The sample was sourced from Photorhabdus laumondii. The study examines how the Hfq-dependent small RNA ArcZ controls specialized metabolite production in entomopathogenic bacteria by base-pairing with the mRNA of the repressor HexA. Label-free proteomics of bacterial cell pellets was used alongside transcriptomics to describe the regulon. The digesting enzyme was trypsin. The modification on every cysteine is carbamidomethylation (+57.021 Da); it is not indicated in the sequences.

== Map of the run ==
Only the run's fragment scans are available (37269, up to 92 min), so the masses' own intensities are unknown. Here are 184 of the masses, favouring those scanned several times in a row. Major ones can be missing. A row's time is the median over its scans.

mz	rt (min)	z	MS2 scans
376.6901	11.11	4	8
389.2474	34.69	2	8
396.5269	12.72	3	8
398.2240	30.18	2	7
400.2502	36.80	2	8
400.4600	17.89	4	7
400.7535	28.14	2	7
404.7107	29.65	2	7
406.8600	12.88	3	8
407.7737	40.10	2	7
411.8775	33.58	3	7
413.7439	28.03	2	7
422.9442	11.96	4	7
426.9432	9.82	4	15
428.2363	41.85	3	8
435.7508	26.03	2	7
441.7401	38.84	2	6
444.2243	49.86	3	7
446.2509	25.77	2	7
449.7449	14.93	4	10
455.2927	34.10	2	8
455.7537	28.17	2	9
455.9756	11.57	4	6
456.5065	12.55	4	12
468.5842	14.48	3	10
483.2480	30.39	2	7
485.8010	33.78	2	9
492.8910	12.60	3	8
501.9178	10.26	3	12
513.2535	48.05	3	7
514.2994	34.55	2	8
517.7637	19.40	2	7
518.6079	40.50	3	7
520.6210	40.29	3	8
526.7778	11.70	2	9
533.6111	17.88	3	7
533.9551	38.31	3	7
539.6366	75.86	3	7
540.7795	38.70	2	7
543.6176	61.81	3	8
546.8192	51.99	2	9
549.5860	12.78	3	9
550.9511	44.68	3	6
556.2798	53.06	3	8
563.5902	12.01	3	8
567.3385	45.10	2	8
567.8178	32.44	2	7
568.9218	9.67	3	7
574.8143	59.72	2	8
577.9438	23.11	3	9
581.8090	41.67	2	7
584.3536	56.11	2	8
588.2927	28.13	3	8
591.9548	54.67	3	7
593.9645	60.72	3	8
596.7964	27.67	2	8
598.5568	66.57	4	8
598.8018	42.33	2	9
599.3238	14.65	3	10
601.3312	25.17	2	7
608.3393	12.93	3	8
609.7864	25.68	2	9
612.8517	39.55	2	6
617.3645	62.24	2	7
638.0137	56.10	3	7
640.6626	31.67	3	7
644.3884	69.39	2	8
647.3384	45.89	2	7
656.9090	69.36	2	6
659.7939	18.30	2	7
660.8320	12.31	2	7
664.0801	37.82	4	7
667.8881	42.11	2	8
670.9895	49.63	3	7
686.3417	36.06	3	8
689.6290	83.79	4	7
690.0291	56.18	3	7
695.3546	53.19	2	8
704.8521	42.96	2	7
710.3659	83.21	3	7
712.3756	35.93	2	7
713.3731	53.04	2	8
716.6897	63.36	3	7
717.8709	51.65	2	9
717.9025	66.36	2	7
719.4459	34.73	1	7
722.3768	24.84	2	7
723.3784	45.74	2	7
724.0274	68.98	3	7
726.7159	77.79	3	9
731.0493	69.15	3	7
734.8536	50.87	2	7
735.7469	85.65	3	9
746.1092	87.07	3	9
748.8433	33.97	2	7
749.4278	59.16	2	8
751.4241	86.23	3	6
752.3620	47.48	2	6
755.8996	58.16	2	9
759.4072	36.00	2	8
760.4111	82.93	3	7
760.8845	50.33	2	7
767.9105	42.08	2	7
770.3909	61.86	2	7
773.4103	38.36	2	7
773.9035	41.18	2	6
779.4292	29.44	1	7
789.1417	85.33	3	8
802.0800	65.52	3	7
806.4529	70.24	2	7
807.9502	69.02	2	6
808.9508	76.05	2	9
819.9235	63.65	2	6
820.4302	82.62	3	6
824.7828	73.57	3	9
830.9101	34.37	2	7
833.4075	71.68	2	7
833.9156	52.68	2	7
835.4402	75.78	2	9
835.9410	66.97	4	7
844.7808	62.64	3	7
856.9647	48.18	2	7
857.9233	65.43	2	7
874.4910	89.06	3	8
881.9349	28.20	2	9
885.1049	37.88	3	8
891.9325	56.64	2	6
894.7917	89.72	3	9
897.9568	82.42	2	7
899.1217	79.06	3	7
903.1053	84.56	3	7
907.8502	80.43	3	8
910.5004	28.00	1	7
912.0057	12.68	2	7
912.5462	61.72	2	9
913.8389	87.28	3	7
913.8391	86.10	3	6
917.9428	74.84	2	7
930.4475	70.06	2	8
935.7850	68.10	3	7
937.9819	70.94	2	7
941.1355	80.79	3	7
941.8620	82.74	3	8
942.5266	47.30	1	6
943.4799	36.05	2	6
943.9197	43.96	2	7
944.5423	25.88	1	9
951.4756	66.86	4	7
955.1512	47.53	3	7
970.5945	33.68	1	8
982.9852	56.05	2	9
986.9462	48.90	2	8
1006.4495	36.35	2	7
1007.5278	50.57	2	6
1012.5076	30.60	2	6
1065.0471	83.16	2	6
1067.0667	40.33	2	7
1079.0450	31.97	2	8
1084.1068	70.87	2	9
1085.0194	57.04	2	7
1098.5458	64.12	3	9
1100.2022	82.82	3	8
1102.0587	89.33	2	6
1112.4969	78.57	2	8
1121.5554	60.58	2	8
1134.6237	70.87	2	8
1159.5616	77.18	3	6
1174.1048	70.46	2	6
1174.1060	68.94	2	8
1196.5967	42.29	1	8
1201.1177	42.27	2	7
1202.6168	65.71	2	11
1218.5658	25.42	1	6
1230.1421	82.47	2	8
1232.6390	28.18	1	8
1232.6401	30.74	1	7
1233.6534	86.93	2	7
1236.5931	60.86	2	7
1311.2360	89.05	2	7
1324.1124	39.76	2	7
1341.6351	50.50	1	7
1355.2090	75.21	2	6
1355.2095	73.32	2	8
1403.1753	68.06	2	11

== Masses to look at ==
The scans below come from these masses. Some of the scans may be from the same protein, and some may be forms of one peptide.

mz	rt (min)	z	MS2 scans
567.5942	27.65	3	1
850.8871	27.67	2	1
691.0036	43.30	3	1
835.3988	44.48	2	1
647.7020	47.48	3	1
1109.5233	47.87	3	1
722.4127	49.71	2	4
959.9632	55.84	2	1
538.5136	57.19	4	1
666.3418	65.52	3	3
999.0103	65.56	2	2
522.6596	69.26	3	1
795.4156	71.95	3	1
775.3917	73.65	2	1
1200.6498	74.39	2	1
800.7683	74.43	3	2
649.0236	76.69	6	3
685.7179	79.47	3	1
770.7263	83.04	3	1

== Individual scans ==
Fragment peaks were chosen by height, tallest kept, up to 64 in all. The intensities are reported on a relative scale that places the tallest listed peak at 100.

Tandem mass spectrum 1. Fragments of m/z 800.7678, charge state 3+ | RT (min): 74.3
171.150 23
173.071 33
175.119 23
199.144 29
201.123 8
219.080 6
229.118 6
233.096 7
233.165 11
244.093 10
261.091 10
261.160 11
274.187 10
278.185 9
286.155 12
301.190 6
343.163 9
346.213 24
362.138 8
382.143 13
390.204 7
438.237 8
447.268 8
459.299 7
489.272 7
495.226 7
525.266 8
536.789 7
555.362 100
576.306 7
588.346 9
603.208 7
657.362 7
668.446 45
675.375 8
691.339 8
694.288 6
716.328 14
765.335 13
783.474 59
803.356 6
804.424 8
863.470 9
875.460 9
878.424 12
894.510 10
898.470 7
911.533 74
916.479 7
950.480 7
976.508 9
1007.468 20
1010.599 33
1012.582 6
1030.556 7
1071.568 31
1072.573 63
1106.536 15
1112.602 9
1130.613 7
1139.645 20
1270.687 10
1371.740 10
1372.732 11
Assignment: VVFLESPGSITMEVQDIPAIVR (0.99)
Source protein: Cystathionine beta-lyase (metC, A0A6L9JLS9)
Peak annotations:
175.12  y1
274.19  y2
555.36  y5
278.19  y5(2+)
668.45  y6
783.47  y7
911.53  y8
1010.60  y9
1139.65  y10
1270.69  y11
1371.74  y12
863.47  y16(2+)
199.14  b2
346.21  b3
459.30  b4
588.35  b5
675.38  b6
916.48  b9
1130.61  b11
894.51  y8-NH3
447.27  y8-H2O(2+)
657.36  b6-H2O
898.47  b9-H2O
1112.60  b11-H2O
171.15  a2
201.12  SI internal
229.12  EV internal
233.10  TM internal
233.17  FL-CO internal
244.09  QD internal
261.09  ME internal
261.16  FL internal
343.16  VQD internal
362.14  TME internal
390.20  FLE internal
489.27  VFLE internal
1372.73  y12+i

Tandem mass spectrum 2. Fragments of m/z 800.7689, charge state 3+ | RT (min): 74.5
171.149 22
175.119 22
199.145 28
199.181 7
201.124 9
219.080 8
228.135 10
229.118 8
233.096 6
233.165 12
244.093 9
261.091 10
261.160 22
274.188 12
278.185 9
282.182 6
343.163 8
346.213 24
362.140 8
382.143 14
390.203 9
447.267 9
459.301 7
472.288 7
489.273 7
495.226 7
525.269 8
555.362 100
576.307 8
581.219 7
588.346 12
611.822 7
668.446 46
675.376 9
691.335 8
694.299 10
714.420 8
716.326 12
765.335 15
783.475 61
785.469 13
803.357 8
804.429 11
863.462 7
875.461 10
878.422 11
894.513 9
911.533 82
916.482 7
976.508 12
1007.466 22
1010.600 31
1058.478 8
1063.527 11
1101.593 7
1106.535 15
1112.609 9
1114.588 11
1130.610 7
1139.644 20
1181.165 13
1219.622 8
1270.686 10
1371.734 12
Same precursor as scan 1 and at about the same time. Recurring here: scan 1's y6, y7, y8, y9, y10, y11, y12 and y16(2+).
Assignment: VVFLESPGSITMEVQDIPAIVR (0.99)
Source protein: Cystathionine beta-lyase (metC, A0A6L9JLS9)
Peak annotations:
175.12  y1
274.19  y2
555.36  y5
278.19  y5(2+)
668.45  y6
783.48  y7
911.53  y8
1010.60  y9
1139.64  y10
1270.69  y11
1371.73  y12
863.46  y16(2+)
199.15  b2
346.21  b3
459.30  b4
588.35  b5
675.38  b6
916.48  b9
1130.61  b11
894.51  y8-NH3
447.27  y8-H2O(2+)
1112.61  b11-H2O
171.15  a2
201.12  SI internal
228.14  VQ internal
229.12  EV internal
233.10  TM internal
233.17  FL-CO internal
244.09  QD internal
261.09  ME internal
261.16  FL internal
282.18  IPA internal
343.16  VQD internal
362.14  TME internal
390.20  FLE internal
489.27  VFLE internal

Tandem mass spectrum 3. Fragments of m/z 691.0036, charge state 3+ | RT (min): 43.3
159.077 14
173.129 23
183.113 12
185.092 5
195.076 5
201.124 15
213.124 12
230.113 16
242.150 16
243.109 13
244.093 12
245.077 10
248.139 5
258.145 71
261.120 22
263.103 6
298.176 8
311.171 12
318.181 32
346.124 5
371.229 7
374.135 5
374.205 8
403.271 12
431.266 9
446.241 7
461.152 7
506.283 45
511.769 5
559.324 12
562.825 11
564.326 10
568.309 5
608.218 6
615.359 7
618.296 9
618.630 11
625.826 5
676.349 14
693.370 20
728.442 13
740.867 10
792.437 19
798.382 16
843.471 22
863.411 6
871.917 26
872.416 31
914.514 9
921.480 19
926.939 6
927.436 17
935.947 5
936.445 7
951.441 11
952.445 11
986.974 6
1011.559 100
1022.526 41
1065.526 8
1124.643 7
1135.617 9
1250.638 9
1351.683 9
Assignment: no reliable match

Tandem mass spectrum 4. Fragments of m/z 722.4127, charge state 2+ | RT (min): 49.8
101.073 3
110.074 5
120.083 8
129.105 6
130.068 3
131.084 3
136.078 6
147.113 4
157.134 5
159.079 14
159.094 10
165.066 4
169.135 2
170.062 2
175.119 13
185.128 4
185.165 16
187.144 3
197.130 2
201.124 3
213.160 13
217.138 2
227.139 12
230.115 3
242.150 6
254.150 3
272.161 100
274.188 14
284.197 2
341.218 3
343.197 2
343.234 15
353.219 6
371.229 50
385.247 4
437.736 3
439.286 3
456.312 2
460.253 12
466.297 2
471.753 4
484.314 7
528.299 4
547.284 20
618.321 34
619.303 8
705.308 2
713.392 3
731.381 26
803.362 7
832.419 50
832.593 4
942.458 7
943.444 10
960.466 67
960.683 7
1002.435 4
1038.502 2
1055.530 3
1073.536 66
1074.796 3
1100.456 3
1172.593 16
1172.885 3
Assignment: SALVIQTLASGEVR (0.99)
Source protein: Tol-Pal system protein TolB (tolB, Q7N6T6)
Peak annotations:
175.12  y1
274.19  y2
460.25  y4
547.28  y5
618.32  y6
159.08  b2
272.16  b3
371.23  b4
484.31  b5
471.75  y9-H2O(2+)
528.30  y10-H2O(2+)
254.15  b3-H2O
353.22  b4-H2O
131.08  a2
343.23  a4
456.31  a5
157.13  AL-CO internal
185.13  AL internal
185.17  LV-CO internal
213.16  LV internal
230.12  QT internal
242.15  IQ internal
284.20  ALV internal
341.22  VIQ internal
343.20  IQT internal
101.07  Q immonium

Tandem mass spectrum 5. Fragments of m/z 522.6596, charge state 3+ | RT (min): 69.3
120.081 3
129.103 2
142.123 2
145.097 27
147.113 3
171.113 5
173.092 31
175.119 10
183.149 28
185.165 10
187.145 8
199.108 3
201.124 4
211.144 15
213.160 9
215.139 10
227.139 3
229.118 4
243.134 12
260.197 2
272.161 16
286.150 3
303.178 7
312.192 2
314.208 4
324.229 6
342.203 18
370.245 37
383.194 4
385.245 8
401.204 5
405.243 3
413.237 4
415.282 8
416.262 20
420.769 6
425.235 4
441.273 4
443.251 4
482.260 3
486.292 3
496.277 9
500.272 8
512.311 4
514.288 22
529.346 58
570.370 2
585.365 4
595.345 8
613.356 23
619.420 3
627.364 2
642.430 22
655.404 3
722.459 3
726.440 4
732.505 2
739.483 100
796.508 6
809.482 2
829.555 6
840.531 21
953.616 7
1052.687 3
Assignment: TAVIEVITPILIQR (0.99)
Source protein: Urease accessory protein UreG (ureG, Q7N4Y4)
Peak annotations:
175.12  y1
303.18  y2
416.26  y3
529.35  y4
642.43  y5
739.48  y6
370.25  y6(2+)
840.53  y7
420.77  y7(2+)
953.62  y8
1052.69  y9
173.09  b2
272.16  b3
385.25  b4
514.29  b5
613.36  b6
726.44  b7
286.15  y2-NH3
722.46  y6-NH3
496.28  b5-H2O
595.35  b6-H2O
809.48  b8-H2O
145.10  a2
486.29  a5
585.37  a6
171.11  AV internal
183.15  PI-CO internal
185.17  VI-CO internal
187.15  IT-CO internal
199.11  TP internal
201.12  EV-CO internal
211.14  PI internal
213.16  VI internal
215.14  IT internal
229.12  EV internal
243.13  IE internal
312.19  ITP internal
314.21  VIT internal
324.23  PIL internal
342.20  VIE internal
413.24  AVIE internal
441.27  VIEV internal
443.25  EVIT internal

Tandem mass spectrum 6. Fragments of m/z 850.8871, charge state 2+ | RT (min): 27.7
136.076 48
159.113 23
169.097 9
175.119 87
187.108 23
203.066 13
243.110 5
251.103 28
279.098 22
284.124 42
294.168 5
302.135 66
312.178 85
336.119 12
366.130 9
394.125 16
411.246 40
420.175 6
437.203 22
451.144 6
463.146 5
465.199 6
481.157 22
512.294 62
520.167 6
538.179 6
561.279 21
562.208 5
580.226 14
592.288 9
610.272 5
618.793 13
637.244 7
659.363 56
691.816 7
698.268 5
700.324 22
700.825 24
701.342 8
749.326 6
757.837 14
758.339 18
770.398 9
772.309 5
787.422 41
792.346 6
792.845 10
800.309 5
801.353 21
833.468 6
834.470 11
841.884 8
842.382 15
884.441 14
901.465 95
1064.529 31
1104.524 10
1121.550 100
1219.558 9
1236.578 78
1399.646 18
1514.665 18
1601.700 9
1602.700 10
Assignment: VSDYDGYNQFTVHR (0.99)
Source protein: Tol-Pal system protein TolB (tolB, Q7N6T6)
Peak annotations:
175.12  y1
312.18  y2
411.25  y3
512.29  y4
659.36  y5
787.42  y6
901.47  y7
1064.53  y8
1121.55  y9
561.28  y9(2+)
1236.58  y10
618.79  y10(2+)
1399.65  y11
700.32  y11(2+)
1514.67  y12
757.84  y12(2+)
1601.70  y13
801.35  y13(2+)
187.11  b2
302.14  b3
465.20  b4
580.23  b5
637.24  b6
800.31  b7
294.17  y2-H2O
770.40  y6-NH3
884.44  y7-NH3
1104.52  y9-NH3
1219.56  y10-NH3
691.82  y11-NH3(2+)
749.33  y12-NH3(2+)
792.35  y13-H2O(2+)
792.85  y13-NH3(2+)
169.10  b2-H2O
284.12  b3-H2O
159.11  a2
437.20  a4
772.31  a7
841.88  prec-H2O(2+)
842.38  prec-NH3(2+)
203.07  SD internal
243.11  NQ internal
251.10  DY-CO internal
279.10  DY internal
336.12  YDG internal
366.13  SDY internal
394.13  DYD internal
451.14  DYDG internal
481.16  SDYD internal
136.08  Y immonium
700.83  y11(2+)+i
758.34  y12(2+)+i
1602.70  y13+i

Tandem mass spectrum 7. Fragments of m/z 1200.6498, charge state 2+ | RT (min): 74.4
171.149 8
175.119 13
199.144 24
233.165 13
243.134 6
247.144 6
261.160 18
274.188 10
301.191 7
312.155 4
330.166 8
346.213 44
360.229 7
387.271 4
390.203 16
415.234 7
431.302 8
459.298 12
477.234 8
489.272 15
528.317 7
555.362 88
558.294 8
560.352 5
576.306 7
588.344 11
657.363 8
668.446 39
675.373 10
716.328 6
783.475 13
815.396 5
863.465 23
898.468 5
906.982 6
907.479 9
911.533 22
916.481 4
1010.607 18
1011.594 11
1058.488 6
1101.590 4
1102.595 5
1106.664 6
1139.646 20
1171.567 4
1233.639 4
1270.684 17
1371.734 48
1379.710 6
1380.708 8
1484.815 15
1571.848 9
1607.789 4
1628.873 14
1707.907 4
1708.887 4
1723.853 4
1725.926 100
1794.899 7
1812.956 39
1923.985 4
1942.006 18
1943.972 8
The same neutral mass as scan 2, in a different charge state and at about the same time. The peaks in common include that scan's y6, y7, y8, y9, y10, y11, y12 and y16(2+).
Assignment: VVFLESPGSITMEVQDIPAIVR (0.99)
Source protein: Cystathionine beta-lyase (metC, A0A6L9JLS9)
Peak annotations:
175.12  y1
274.19  y2
387.27  y3
555.36  y5
668.45  y6
783.48  y7
911.53  y8
1010.61  y9
1139.65  y10
1270.68  y11
1371.73  y12
1484.82  y13
1571.85  y14
1628.87  y15
1725.93  y16
863.47  y16(2+)
1812.96  y17
906.98  y17(2+)
1942.01  y18
1101.59  y20(2+)
199.14  b2
346.21  b3
459.30  b4
588.34  b5
675.37  b6
916.48  b9
1707.91  y16-H2O
1708.89  y16-NH3
1923.99  y18-H2O
657.36  b6-H2O
898.47  b9-H2O
171.15  a2
431.30  a4
560.35  a5
233.17  FL-CO internal
243.13  LE internal
247.14  VF internal
261.16  FL internal
312.16  LES-H2O internal
330.17  LES internal
360.23  VFL internal
390.20  FLE internal
477.23  FLES internal
489.27  VFLE internal
907.48  y17(2+)+i
1011.59  y9+i

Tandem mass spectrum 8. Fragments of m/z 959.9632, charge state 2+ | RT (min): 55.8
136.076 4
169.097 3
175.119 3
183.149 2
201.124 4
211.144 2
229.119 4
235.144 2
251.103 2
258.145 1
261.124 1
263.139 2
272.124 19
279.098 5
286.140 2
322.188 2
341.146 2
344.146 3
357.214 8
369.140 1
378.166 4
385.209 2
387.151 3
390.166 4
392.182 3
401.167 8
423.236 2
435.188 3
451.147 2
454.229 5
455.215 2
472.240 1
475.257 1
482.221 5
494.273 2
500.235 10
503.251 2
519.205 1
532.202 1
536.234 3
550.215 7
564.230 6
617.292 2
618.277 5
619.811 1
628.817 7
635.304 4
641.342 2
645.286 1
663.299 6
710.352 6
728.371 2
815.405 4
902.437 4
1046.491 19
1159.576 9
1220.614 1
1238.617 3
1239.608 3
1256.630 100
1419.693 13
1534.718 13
Assignment: VGDIDYPLSGSSSFATFR (0.99)
Source protein: Type VI secretion system baseplate subunit TssF (tssF, A0A6L9JJT1)
Peak annotations:
175.12  y1
322.19  y2
423.24  y3
494.27  y4
641.34  y5
728.37  y6
815.41  y7
902.44  y8
1046.49  y10
1159.58  y11
1256.63  y12
628.82  y12(2+)
1419.69  y13
710.35  y13(2+)
1534.72  y14
272.12  b3
385.21  b4
500.24  b5
663.30  b6
1238.62  y12-H2O
1239.61  y12-NH3
619.81  y12-H2O(2+)
482.22  b5-H2O
645.29  b6-H2O
357.21  a4
472.24  a5
635.30  a6
183.15  PL-CO internal
201.12  LS internal
211.14  PL internal
229.12  DI internal
251.10  DY-CO internal
258.15  LSG internal
261.12  YP internal
279.10  DY internal
286.14  GDI internal
344.15  DID internal
392.18  IDY internal
401.17  GDID internal
136.08  Y immonium

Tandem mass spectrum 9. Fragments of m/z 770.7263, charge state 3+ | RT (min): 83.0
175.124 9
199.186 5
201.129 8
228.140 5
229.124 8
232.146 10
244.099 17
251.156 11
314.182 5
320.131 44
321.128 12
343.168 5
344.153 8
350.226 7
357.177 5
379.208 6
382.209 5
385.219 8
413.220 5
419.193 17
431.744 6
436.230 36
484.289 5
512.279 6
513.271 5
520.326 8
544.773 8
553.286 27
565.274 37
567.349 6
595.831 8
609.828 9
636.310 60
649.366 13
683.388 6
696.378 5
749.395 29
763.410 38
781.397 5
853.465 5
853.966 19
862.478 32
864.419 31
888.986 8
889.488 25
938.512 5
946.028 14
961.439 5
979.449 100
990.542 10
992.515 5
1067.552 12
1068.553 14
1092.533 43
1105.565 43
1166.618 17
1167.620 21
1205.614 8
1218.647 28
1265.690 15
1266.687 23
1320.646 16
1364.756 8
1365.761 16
Assignment: LHVGLENVQDLIDDLAEGFGR (0.99)
Source protein: Cystathionine beta-lyase (metC, A0A6L9JLS9)
Peak annotations:
379.21  y3
436.23  y4
565.27  y5
636.31  y6
749.40  y7
864.42  y8
979.45  y9
1092.53  y10
1205.61  y11
1320.65  y12
520.33  b5
649.37  b6
763.41  b7
382.21  b7(2+)
862.48  b8
431.74  b8(2+)
990.54  b9
1105.57  b10
553.29  b10(2+)
1218.65  b11
609.83  b11(2+)
781.40  b14(2+)
961.44  y9-H2O
544.77  b10-NH3(2+)
357.18  LEN internal
Probable co-eluting peptide: DGFVIAGGGGIVVVEELEHALAR [z=3] - b4 419.19, y6 696.38, y8 938.51, y9 1067.55, y10 1166.62, y11 1265.69, y12 1364.76

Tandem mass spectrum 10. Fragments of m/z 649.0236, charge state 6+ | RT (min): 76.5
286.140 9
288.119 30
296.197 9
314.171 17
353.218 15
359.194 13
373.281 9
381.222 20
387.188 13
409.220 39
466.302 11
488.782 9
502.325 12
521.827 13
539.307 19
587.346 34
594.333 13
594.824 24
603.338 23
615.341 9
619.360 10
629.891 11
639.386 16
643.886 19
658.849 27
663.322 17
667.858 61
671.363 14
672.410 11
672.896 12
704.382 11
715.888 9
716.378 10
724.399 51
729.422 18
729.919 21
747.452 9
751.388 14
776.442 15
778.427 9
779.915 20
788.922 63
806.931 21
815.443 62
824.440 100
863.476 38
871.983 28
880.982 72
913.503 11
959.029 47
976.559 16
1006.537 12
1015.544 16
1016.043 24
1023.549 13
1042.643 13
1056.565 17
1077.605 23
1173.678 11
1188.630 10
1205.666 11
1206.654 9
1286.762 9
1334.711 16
Assignment: none found

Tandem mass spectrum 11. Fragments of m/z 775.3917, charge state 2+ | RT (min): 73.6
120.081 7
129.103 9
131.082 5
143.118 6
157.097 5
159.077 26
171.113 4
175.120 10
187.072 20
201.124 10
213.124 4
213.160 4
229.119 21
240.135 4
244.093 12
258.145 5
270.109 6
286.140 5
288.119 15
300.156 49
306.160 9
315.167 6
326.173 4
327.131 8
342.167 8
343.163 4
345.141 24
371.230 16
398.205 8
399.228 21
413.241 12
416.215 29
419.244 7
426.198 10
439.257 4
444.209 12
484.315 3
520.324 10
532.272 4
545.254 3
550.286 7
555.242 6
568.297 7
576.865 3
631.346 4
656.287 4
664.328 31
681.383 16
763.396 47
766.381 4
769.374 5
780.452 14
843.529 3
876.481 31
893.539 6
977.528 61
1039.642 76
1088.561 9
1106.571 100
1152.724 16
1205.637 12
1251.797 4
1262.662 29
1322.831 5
Assignment: TGEGVETLVNMIMR (0.99)
Source protein: Urease accessory protein UreG (ureG, Q7N4Y4)
Peak annotations:
175.12  y1
306.16  y2
419.24  y3
550.29  y4
664.33  y5
763.40  y6
876.48  y7
977.53  y8
1106.57  y9
1205.64  y10
1262.66  y11
159.08  b2
288.12  b3
345.14  b4
444.21  b5
532.27  y4-H2O
1088.56  y9-H2O
270.11  b3-H2O
327.13  b4-H2O
426.20  b5-H2O
555.24  b6-H2O
656.29  b7-H2O
769.37  b8-H2O
131.08  a2
416.22  a5
766.38  prec-H2O(2+)
129.10  GV-CO internal
157.10  GV internal
187.07  GE internal
213.16  LV internal
244.09  GEG internal
286.14  EGV internal
343.16  GEGV internal
Probable co-eluting peptide: VEAVIPVELELVIK [z=2] - b2 229.12, b3 300.16, b4 399.23, y7 843.53, y9 1039.64, y10 1152.72, y11 1251.80, y12 1322.83

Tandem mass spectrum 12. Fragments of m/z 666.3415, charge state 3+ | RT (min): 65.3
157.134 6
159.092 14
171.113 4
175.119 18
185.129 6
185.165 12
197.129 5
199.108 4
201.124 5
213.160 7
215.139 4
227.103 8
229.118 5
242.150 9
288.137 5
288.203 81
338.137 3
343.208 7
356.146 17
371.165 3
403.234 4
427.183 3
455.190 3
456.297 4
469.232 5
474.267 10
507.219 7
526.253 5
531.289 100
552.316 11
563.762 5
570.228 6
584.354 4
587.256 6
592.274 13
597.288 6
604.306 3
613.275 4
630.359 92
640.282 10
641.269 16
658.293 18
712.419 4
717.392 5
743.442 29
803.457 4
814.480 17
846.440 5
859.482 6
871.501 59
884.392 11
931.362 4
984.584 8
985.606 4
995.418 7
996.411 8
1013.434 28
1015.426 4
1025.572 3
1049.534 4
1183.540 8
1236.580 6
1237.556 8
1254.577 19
Assignment: WTGAGNAPEEIGAIVGADLR (0.99)
Source protein: Tol-Pal system protein TolB (tolB, Q7N6T6)
Peak annotations:
175.12  y1
288.20  y2
403.23  y3
474.27  y4
531.29  y5
630.36  y6
743.44  y7
814.48  y8
871.50  y9
984.58  y10
288.14  b2
587.26  b6
658.29  b7
884.39  b9
1013.43  b10
1183.54  b12
1254.58  b13
846.44  y18-H2O(2+)
570.23  b6-NH3
640.28  b7-H2O
641.27  b7-NH3
995.42  b10-H2O
996.41  b10-NH3
1237.56  b13-NH3
157.13  AI-CO internal
171.11  IG internal
185.13  AI internal
185.17  IV-CO internal
199.11  PE-CO internal
201.12  DL-CO internal
213.16  IV internal
227.10  PE internal
229.12  DL internal
242.15  IGA internal
338.14  PEE-H2O internal
356.15  PEE internal
427.18  APEE internal
469.23  PEEI internal
526.25  PEEIG internal
597.29  PEEIGA internal
159.09  W immonium

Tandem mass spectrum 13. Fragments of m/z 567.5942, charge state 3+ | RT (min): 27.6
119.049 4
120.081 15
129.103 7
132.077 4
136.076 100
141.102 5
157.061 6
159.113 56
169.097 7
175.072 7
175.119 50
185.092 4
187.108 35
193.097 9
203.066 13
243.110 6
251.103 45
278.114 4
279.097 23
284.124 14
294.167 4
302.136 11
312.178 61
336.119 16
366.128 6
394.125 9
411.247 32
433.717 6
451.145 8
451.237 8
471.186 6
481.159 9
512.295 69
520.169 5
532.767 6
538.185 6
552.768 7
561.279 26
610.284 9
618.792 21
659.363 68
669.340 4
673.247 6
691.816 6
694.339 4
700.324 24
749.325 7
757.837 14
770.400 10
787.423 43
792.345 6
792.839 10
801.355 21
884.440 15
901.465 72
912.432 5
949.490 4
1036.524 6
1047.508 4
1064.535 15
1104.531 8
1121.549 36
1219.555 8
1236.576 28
The same neutral mass as scan 6, in a different charge state and at about the same time. The peaks in common include that scan's y8, y9, y9(2+), y10, y10(2+), y11(2+), y12(2+) and y13(2+).
Assignment: VSDYDGYNQFTVHR (0.99)
Source protein: Tol-Pal system protein TolB (tolB, Q7N6T6)
Peak annotations:
175.12  y1
312.18  y2
411.25  y3
512.30  y4
659.36  y5
787.42  y6
901.47  y7
451.24  y7(2+)
1064.54  y8
532.77  y8(2+)
1121.55  y9
561.28  y9(2+)
1236.58  y10
618.79  y10(2+)
700.32  y11(2+)
757.84  y12(2+)
801.36  y13(2+)
187.11  b2
302.14  b3
294.17  y2-H2O
770.40  y6-NH3
884.44  y7-NH3
1047.51  y8-NH3
1104.53  y9-NH3
552.77  y9-NH3(2+)
1219.56  y10-NH3
610.28  y10-NH3(2+)
691.82  y11-NH3(2+)
749.33  y12-NH3(2+)
792.35  y13-H2O(2+)
792.84  y13-NH3(2+)
169.10  b2-H2O
284.12  b3-H2O
159.11  a2
175.07  SD-CO internal
203.07  SD internal
243.11  NQ internal
251.10  DY-CO internal
278.11  YN internal
279.10  DY internal
336.12  YDG internal
366.13  SDY internal
394.13  DYD internal
451.15  DYDG internal
481.16  SDYD internal
120.08  F immonium
136.08  Y immonium

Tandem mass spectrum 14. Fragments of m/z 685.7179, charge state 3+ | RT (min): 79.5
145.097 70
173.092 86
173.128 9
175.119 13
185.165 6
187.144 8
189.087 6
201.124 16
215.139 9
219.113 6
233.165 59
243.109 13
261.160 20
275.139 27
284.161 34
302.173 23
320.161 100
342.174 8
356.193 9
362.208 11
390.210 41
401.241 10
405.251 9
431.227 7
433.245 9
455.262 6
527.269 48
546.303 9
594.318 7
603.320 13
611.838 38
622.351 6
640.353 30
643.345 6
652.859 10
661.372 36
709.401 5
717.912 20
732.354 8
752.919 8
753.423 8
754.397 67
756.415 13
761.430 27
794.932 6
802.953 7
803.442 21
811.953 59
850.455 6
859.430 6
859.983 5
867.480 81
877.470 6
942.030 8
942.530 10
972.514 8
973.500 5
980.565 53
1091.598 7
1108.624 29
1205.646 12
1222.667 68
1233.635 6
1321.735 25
Assignment: TAFITSLVNQLLNLHSGAR (0.99)
Source protein: YcjX family protein (GPY51_02205, A0A6L9JG07)
Peak annotations:
175.12  y1
390.21  y4
527.27  y5
640.35  y6
754.40  y7
867.48  y8
980.57  y9
1108.62  y10
1222.67  y11
611.84  y11(2+)
1321.74  y12
661.37  y12(2+)
717.91  y13(2+)
761.43  y14(2+)
811.95  y15(2+)
942.03  y17(2+)
173.09  b2
320.16  b3
433.25  b4
850.46  y8-NH3
1091.60  y10-NH3
546.30  y10-NH3(2+)
1205.65  y11-NH3
652.86  y12-NH3(2+)
709.40  y13-NH3(2+)
752.92  y14-NH3(2+)
802.95  y15-H2O(2+)
803.44  y15-NH3(2+)
859.98  y16-NH3(2+)
603.32  b6-H2O
145.10  a2
405.25  a4
173.13  SL-CO internal
187.14  IT-CO internal
189.09  TS internal
201.12  SL internal
215.14  IT internal
219.11  AF internal
233.17  FI-CO internal
243.11  NQ internal
261.16  FI internal
284.16  ITS-H2O internal
302.17  ITS internal
342.17  VNQ internal
356.19  NQL internal
362.21  FIT internal
401.24  TSLV internal
455.26  LVNQ internal
753.42  y14-NH3(2+)+i
942.53  y17(2+)+i

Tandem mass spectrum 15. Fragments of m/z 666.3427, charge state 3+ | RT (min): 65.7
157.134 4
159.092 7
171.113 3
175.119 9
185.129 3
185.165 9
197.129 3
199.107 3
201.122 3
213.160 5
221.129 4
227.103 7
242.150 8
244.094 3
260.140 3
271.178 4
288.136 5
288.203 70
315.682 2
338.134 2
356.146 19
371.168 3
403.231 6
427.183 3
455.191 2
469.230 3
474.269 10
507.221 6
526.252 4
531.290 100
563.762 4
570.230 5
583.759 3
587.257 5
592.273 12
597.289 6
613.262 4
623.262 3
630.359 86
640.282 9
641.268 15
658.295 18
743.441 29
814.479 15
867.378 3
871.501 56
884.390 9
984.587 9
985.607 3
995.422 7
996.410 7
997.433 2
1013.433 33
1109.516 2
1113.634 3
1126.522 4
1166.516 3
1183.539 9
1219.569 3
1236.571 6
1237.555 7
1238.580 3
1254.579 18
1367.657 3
The same precursor as scan 12 and at about the same time. Shared peaks include that scan's y3, y4, y5, y6, y7, y8, y9 and y10.
Assignment: WTGAGNAPEEIGAIVGADLR (0.99)
Source protein: Tol-Pal system protein TolB (tolB, Q7N6T6)
Peak annotations:
175.12  y1
288.20  y2
403.23  y3
474.27  y4
531.29  y5
630.36  y6
315.68  y6(2+)
743.44  y7
814.48  y8
871.50  y9
984.59  y10
1113.63  y11
288.14  b2
587.26  b6
658.30  b7
884.39  b9
1013.43  b10
1126.52  b11
1183.54  b12
1254.58  b13
1367.66  b14
271.18  y2-NH3
570.23  b6-NH3
640.28  b7-H2O
641.27  b7-NH3
995.42  b10-H2O
996.41  b10-NH3
1166.52  b12-NH3
1236.57  b13-H2O
1237.56  b13-NH3
260.14  a2
157.13  AI-CO internal
171.11  IG internal
185.13  AI internal
185.17  IV-CO internal
199.11  PE-CO internal
213.16  IV internal
227.10  PE internal
242.15  IGA internal
244.09  GAD internal
338.13  PEE-H2O internal
356.15  PEE internal
427.18  APEE internal
469.23  PEEI internal
526.25  PEEIG internal
597.29  PEEIGA internal
159.09  W immonium

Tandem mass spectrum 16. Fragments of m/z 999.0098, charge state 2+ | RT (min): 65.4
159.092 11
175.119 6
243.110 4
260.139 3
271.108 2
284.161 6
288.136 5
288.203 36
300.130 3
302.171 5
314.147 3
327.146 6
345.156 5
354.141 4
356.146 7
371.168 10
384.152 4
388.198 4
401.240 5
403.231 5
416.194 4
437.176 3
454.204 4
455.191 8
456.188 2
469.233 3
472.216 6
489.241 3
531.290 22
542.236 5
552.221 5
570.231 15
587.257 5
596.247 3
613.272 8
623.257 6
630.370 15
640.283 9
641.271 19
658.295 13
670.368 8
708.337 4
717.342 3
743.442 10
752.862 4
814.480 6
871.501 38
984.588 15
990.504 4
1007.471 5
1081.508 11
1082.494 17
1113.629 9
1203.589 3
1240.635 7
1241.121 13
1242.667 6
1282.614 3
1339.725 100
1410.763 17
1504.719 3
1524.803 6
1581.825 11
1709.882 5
The same neutral mass as scan 15, at another charge and at about the same time. The peaks in common include that scan's y2, y3, y5, y7, y8, y9, y10 and y11.
Assignment: WTGAGNAPEEIGAIVGADLR (0.99)
Source protein: Tol-Pal system protein TolB (tolB, Q7N6T6)
Peak annotations:
175.12  y1
288.20  y2
403.23  y3
531.29  y5
743.44  y7
814.48  y8
871.50  y9
984.59  y10
1113.63  y11
1242.67  y12
1339.73  y13
670.37  y13(2+)
1410.76  y14
1524.80  y15
1581.83  y16
1709.88  y18
288.14  b2
345.16  b3
416.19  b4
587.26  b6
658.30  b7
327.15  b3-H2O
570.23  b6-NH3
640.28  b7-H2O
641.27  b7-NH3
260.14  a2
388.20  a4
990.50  prec-NH3(2+)
243.11  AGN internal
300.13  GAGN internal
314.15  AGNA internal
356.15  PEE internal
469.23  PEEI internal
159.09  W immonium

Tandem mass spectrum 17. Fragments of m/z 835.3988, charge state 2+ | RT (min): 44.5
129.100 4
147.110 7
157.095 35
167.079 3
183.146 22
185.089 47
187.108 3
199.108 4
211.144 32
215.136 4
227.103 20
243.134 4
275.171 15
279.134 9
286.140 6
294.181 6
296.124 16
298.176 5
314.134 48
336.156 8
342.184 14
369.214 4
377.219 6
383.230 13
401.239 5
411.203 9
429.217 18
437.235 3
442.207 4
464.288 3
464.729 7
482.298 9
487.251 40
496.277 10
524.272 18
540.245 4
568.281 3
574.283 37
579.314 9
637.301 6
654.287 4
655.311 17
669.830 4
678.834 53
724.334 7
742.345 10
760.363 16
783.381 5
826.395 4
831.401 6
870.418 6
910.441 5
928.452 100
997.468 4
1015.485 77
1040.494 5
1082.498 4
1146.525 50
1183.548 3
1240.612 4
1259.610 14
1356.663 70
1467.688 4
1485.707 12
Assignment: SPEPLMSPAWSPDGAK (0.99)
Source protein: Tol-Pal system protein TolB (tolB, Q7N6T6)
Peak annotations:
275.17  y3
487.25  y5
574.28  y6
760.36  y7
831.40  y8
928.45  y9
464.73  y9(2+)
1015.49  y10
1146.53  y11
1259.61  y12
1356.66  y13
678.83  y13(2+)
1485.71  y14
185.09  b2
314.13  b3
524.27  b5
655.31  b6
742.35  b7
910.44  b9
1183.55  b11
129.10  y1-H2O
997.47  y10-H2O
669.83  y13-H2O(2+)
1467.69  y14-H2O
296.12  b3-H2O
637.30  b6-H2O
724.33  b7-H2O
157.10  a2
286.14  a3
496.28  a5
826.40  prec-H2O(2+)
183.15  PL-CO internal
199.11  PE-CO internal
211.14  PL internal
227.10  PE internal
342.18  PLM internal
429.22  PLMS internal
437.24  PEPL internal
442.21  SPAW internal
568.28  PEPLM internal
654.29  PAWSPD internal

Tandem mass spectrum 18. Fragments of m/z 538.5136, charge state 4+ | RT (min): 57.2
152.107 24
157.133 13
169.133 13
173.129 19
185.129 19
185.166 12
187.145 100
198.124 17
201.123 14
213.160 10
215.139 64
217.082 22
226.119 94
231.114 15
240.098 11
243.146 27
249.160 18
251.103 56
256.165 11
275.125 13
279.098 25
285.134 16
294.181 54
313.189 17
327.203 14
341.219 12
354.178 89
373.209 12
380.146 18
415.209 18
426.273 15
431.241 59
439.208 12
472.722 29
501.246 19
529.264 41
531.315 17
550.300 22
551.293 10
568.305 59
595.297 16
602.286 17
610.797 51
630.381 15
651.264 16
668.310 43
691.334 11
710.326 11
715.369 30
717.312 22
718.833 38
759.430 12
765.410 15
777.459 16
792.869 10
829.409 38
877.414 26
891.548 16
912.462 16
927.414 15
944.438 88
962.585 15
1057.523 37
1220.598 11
Assignment: LTPQQFTDYLDNFHHFK (0.99)
Source protein: Cystathionine beta-lyase (metC, A0A6L9JLS9)
Peak annotations:
294.18  y2
431.24  y3
829.41  y6
415.21  y6(2+)
944.44  y7
472.72  y7(2+)
1057.52  y8
529.26  y8(2+)
610.80  y9(2+)
668.31  y10(2+)
718.83  y11(2+)
215.14  b2
568.31  b5
927.41  y7-NH3
602.29  y9-NH3(2+)
710.33  y11-NH3(2+)
550.30  b5-H2O
187.15  a2
198.12  PQ-CO internal
217.08  TD internal
226.12  PQ internal
251.10  DY-CO internal
275.13  HH internal
279.10  DY internal
285.13  FH internal
354.18  PQQ internal
380.15  TDY internal
501.25  PQQF internal
717.31  PQQFTD internal
551.29  b5-H2O+i

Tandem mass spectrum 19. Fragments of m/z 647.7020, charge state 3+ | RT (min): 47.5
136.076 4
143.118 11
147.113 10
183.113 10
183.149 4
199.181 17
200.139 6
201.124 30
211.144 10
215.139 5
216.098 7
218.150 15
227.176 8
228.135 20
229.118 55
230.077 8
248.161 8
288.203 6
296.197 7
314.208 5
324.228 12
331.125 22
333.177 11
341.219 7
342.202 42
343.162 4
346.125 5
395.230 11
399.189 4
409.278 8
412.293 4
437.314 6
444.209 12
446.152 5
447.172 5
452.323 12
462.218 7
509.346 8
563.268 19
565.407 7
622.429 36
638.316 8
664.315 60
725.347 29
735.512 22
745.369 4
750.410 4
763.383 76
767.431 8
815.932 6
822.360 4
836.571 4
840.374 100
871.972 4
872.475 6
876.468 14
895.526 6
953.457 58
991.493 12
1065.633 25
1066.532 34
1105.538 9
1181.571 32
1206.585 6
Assignment: GIKPLIITNDIVTTEDAK (0.99)
Source protein: Urease accessory protein UreG (ureG, Q7N4Y4)
Peak annotations:
147.11  y1
218.15  y2
333.18  y3
462.22  y4
563.27  y5
664.32  y6
763.38  y7
876.47  y8
991.49  y9
1105.54  y10
1206.59  y11
509.35  b5
622.43  b6
735.51  b7
1065.63  b10
200.14  y2-H2O
201.12  y2-NH3
444.21  y4-H2O
745.37  y7-H2O
143.12  a2
296.20  IVT-H2O internal
314.21  IVT internal
324.23  PLI internal
331.13  TND internal
343.16  NDI internal
346.13  TED internal
437.31  PLII internal
447.17  TTED internal
452.32  IKPL internal

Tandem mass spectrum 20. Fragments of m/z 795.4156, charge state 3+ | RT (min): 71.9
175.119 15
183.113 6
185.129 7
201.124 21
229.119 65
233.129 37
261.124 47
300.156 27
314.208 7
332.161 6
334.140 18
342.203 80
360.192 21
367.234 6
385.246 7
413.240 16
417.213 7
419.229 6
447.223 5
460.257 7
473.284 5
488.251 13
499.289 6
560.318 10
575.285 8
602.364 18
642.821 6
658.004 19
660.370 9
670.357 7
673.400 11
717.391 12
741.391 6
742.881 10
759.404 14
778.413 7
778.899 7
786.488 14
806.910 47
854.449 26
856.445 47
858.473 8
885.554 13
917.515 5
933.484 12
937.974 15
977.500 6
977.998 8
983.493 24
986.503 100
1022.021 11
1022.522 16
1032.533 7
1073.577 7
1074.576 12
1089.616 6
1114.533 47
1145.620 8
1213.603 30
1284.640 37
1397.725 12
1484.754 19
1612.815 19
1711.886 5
Assignment: IDLAPYVGASLAVMEHDTQVVR (0.99)
Source protein: Urease accessory protein UreG (ureG, Q7N4Y4)
Peak annotations:
175.12  y1
602.36  y5
717.39  y6
854.45  y7
983.49  y8
1114.53  y9
1213.60  y10
1284.64  y11
642.82  y11(2+)
1397.73  y12
1484.75  y13
742.88  y13(2+)
1612.82  y15
806.91  y15(2+)
1711.89  y16
856.45  y16(2+)
937.97  y17(2+)
986.50  y18(2+)
1022.02  y19(2+)
229.12  b2
342.20  b3
413.24  b4
977.50  y18-H2O(2+)
978.00  y18-NH3(2+)
201.12  a2
314.21  a3
385.25  a4
185.13  LA internal
233.13  PY-CO internal
261.12  PY internal
300.16  DLA internal
332.16  APY internal
360.19  PYV internal
417.21  PYVG internal
488.25  PYVGA internal
575.29  PYVGAS internal
1022.52  y19(2+)+i

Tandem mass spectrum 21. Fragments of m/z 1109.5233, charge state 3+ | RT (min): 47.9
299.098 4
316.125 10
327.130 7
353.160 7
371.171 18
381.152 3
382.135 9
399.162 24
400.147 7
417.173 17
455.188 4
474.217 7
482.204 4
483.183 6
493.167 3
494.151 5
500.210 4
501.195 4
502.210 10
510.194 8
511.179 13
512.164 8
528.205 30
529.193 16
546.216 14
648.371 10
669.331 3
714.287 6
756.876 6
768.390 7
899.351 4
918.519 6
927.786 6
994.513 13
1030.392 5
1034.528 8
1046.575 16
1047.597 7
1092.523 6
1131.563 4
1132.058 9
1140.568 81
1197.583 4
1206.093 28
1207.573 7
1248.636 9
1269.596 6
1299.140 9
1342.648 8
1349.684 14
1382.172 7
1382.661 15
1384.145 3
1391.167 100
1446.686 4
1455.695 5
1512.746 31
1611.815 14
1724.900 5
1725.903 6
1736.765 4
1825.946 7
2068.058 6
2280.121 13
Assignment: SNNTEPSWMPDNQTLVYTSDQGGRPQLYK (0.99)
Source protein: Tol-Pal system protein TolB (tolB, Q7N6T6)
Peak annotations:
648.37  y5
918.52  y8
1046.58  y9
1248.64  y11
1349.68  y12
1512.75  y13
756.88  y13(2+)
1611.82  y14
1724.90  y15
1825.95  y16
2068.06  y18
1034.53  y18(2+)
2280.12  y20
1140.57  y20(2+)
1206.09  y21(2+)
1342.65  y23(2+)
1391.17  y24(2+)
1455.70  y25(2+)
316.13  b3
417.17  b4
546.22  b5
1131.56  y20-H2O(2+)
1132.06  y20-NH3(2+)
1197.58  y21-NH3(2+)
1382.17  y24-H2O(2+)
1382.66  y24-NH3(2+)
1446.69  y25-H2O(2+)
299.10  b3-NH3
399.16  b4-H2O
400.15  b4-NH3
528.21  b5-H2O
529.19  b5-NH3
899.35  b8-NH3
1030.39  b9-NH3
327.13  PDN internal
353.16  PSW-H2O internal
371.17  PSW internal
455.19  PDNQ internal
500.21  EPSW internal
502.21  PSWM internal
669.33  PDNQTL internal
714.29  PSWMPD internal
1725.90  y15+i

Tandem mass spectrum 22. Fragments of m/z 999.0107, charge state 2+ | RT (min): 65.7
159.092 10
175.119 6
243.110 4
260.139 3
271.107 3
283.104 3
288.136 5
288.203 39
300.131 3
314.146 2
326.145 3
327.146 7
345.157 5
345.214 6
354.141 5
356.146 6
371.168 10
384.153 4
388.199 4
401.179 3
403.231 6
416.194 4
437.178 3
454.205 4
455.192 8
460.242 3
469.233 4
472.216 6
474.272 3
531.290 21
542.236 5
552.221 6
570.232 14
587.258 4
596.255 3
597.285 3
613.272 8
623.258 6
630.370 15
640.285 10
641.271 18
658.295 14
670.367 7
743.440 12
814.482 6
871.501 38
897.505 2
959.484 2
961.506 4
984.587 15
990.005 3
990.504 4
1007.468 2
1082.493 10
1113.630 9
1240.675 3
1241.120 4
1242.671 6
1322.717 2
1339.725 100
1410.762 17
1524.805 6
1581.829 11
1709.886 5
Same neutral mass as scan 15, in a different charge state and at about the same time. Recurring here: scan 15's y3, y4, y5, y7, y8, y9, y10 and y11.
Assignment: WTGAGNAPEEIGAIVGADLR (0.99)
Source protein: Tol-Pal system protein TolB (tolB, Q7N6T6)
Peak annotations:
175.12  y1
288.20  y2
403.23  y3
474.27  y4
531.29  y5
743.44  y7
814.48  y8
871.50  y9
984.59  y10
1113.63  y11
1242.67  y12
1339.73  y13
670.37  y13(2+)
1410.76  y14
1524.81  y15
1581.83  y16
1709.89  y18
288.14  b2
345.16  b3
416.19  b4
587.26  b6
658.30  b7
327.15  b3-H2O
570.23  b6-NH3
640.29  b7-H2O
641.27  b7-NH3
260.14  a2
388.20  a4
990.01  prec-H2O(2+)
990.50  prec-NH3(2+)
243.11  AGN internal
300.13  GAGN internal
314.15  AGNA internal
356.15  PEE internal
469.23  PEEI internal
597.29  PEEIGA internal
159.09  W immonium

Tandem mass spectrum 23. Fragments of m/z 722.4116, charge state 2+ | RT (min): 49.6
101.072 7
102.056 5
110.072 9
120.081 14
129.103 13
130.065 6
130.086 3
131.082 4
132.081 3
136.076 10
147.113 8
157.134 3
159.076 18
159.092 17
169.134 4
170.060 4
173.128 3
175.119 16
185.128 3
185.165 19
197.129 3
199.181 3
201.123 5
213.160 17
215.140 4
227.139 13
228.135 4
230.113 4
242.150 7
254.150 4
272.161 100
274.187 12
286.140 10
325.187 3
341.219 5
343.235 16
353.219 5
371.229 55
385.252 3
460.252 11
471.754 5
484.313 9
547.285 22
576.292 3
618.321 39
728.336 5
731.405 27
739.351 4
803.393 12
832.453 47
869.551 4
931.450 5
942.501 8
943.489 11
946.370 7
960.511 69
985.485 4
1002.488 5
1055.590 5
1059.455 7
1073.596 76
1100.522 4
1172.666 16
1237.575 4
The same precursor as scan 4 and at about the same time. Shared peaks include scan 4's b3, b4, b5, y1, y2, y4, y5 and y6.
Assignment: SALVIQTLASGEVR (0.99)
Source protein: Tol-Pal system protein TolB (tolB, Q7N6T6)
Peak annotations:
175.12  y1
274.19  y2
460.25  y4
547.29  y5
618.32  y6
731.41  y7
832.45  y8
960.51  y9
1073.60  y10
1172.67  y11
159.08  b2
272.16  b3
371.23  b4
484.31  b5
942.50  y9-H2O
943.49  y9-NH3
471.75  y9-H2O(2+)
1055.59  y10-H2O
254.15  b3-H2O
353.22  b4-H2O
131.08  a2
343.24  a4
157.13  AL-CO internal
185.13  AL internal
185.17  LV-CO internal
197.13  TL-H2O internal
213.16  LV internal
215.14  TL internal
230.11  QT internal
242.15  IQ internal
286.14  GEV internal
341.22  VIQ internal
101.07  Q immonium
102.06  E immonium

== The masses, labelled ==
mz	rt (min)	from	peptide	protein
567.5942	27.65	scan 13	VSDYDGYNQFTVHR	tolB
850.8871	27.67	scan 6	VSDYDGYNQFTVHR	tolB
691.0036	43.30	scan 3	no label	-
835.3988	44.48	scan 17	SPEPLMSPAWSPDGAK	tolB
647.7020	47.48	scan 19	GIKPLIITNDIVTTEDAK	ureG
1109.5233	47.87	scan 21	SNNTEPSWMPDNQTLVYTSDQGGRPQLYK	tolB
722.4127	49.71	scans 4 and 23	SALVIQTLASGEVR	tolB
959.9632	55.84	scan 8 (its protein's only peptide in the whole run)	VGDIDYPLSGSSSFATFR	tssF (rests on one peptide)
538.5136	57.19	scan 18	LTPQQFTDYLDNFHHFK	metC
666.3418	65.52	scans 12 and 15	WTGAGNAPEEIGAIVGADLR	tolB
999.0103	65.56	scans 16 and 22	WTGAGNAPEEIGAIVGADLR	tolB
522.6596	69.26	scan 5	TAVIEVITPILIQR	ureG
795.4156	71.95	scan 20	IDLAPYVGASLAVMEHDTQVVR	ureG
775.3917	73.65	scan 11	TGEGVETLVNMIMR	ureG
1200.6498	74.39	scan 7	VVFLESPGSITMEVQDIPAIVR	metC
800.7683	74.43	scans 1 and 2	VVFLESPGSITMEVQDIPAIVR	metC
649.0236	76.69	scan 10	no label	-
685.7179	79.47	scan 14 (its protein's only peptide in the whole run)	TAFITSLVNQLLNLHSGAR	YcjX family protein (A0A6L9JG07) (rests on one peptide)
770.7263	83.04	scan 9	LHVGLENVQDLIDDLAEGFGR	metC

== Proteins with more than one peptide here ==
- Scans 1, 2, 7, 9 and 18: 3 peptides of Cystathionine beta-lyase (metC, A0A6L9JLS9). These scans cover residues 150-171, 319-335 and 373-393 of its 396 residues.
- Scans 4, 6, 12, 13, 15, 16, 17, 21, 22 and 23: 5 peptides of Tol-Pal system protein TolB (tolB, Q7N6T6). These scans cover residues 44-63, 184-213, 224-237 and 288-316 of its 430 residues.
- Scans 5, 11, 19 and 20: 4 peptides of Urease accessory protein UreG (ureG, Q7N4Y4). These scans cover residues 18-49, 153-174 and 186-199 of its 211 residues.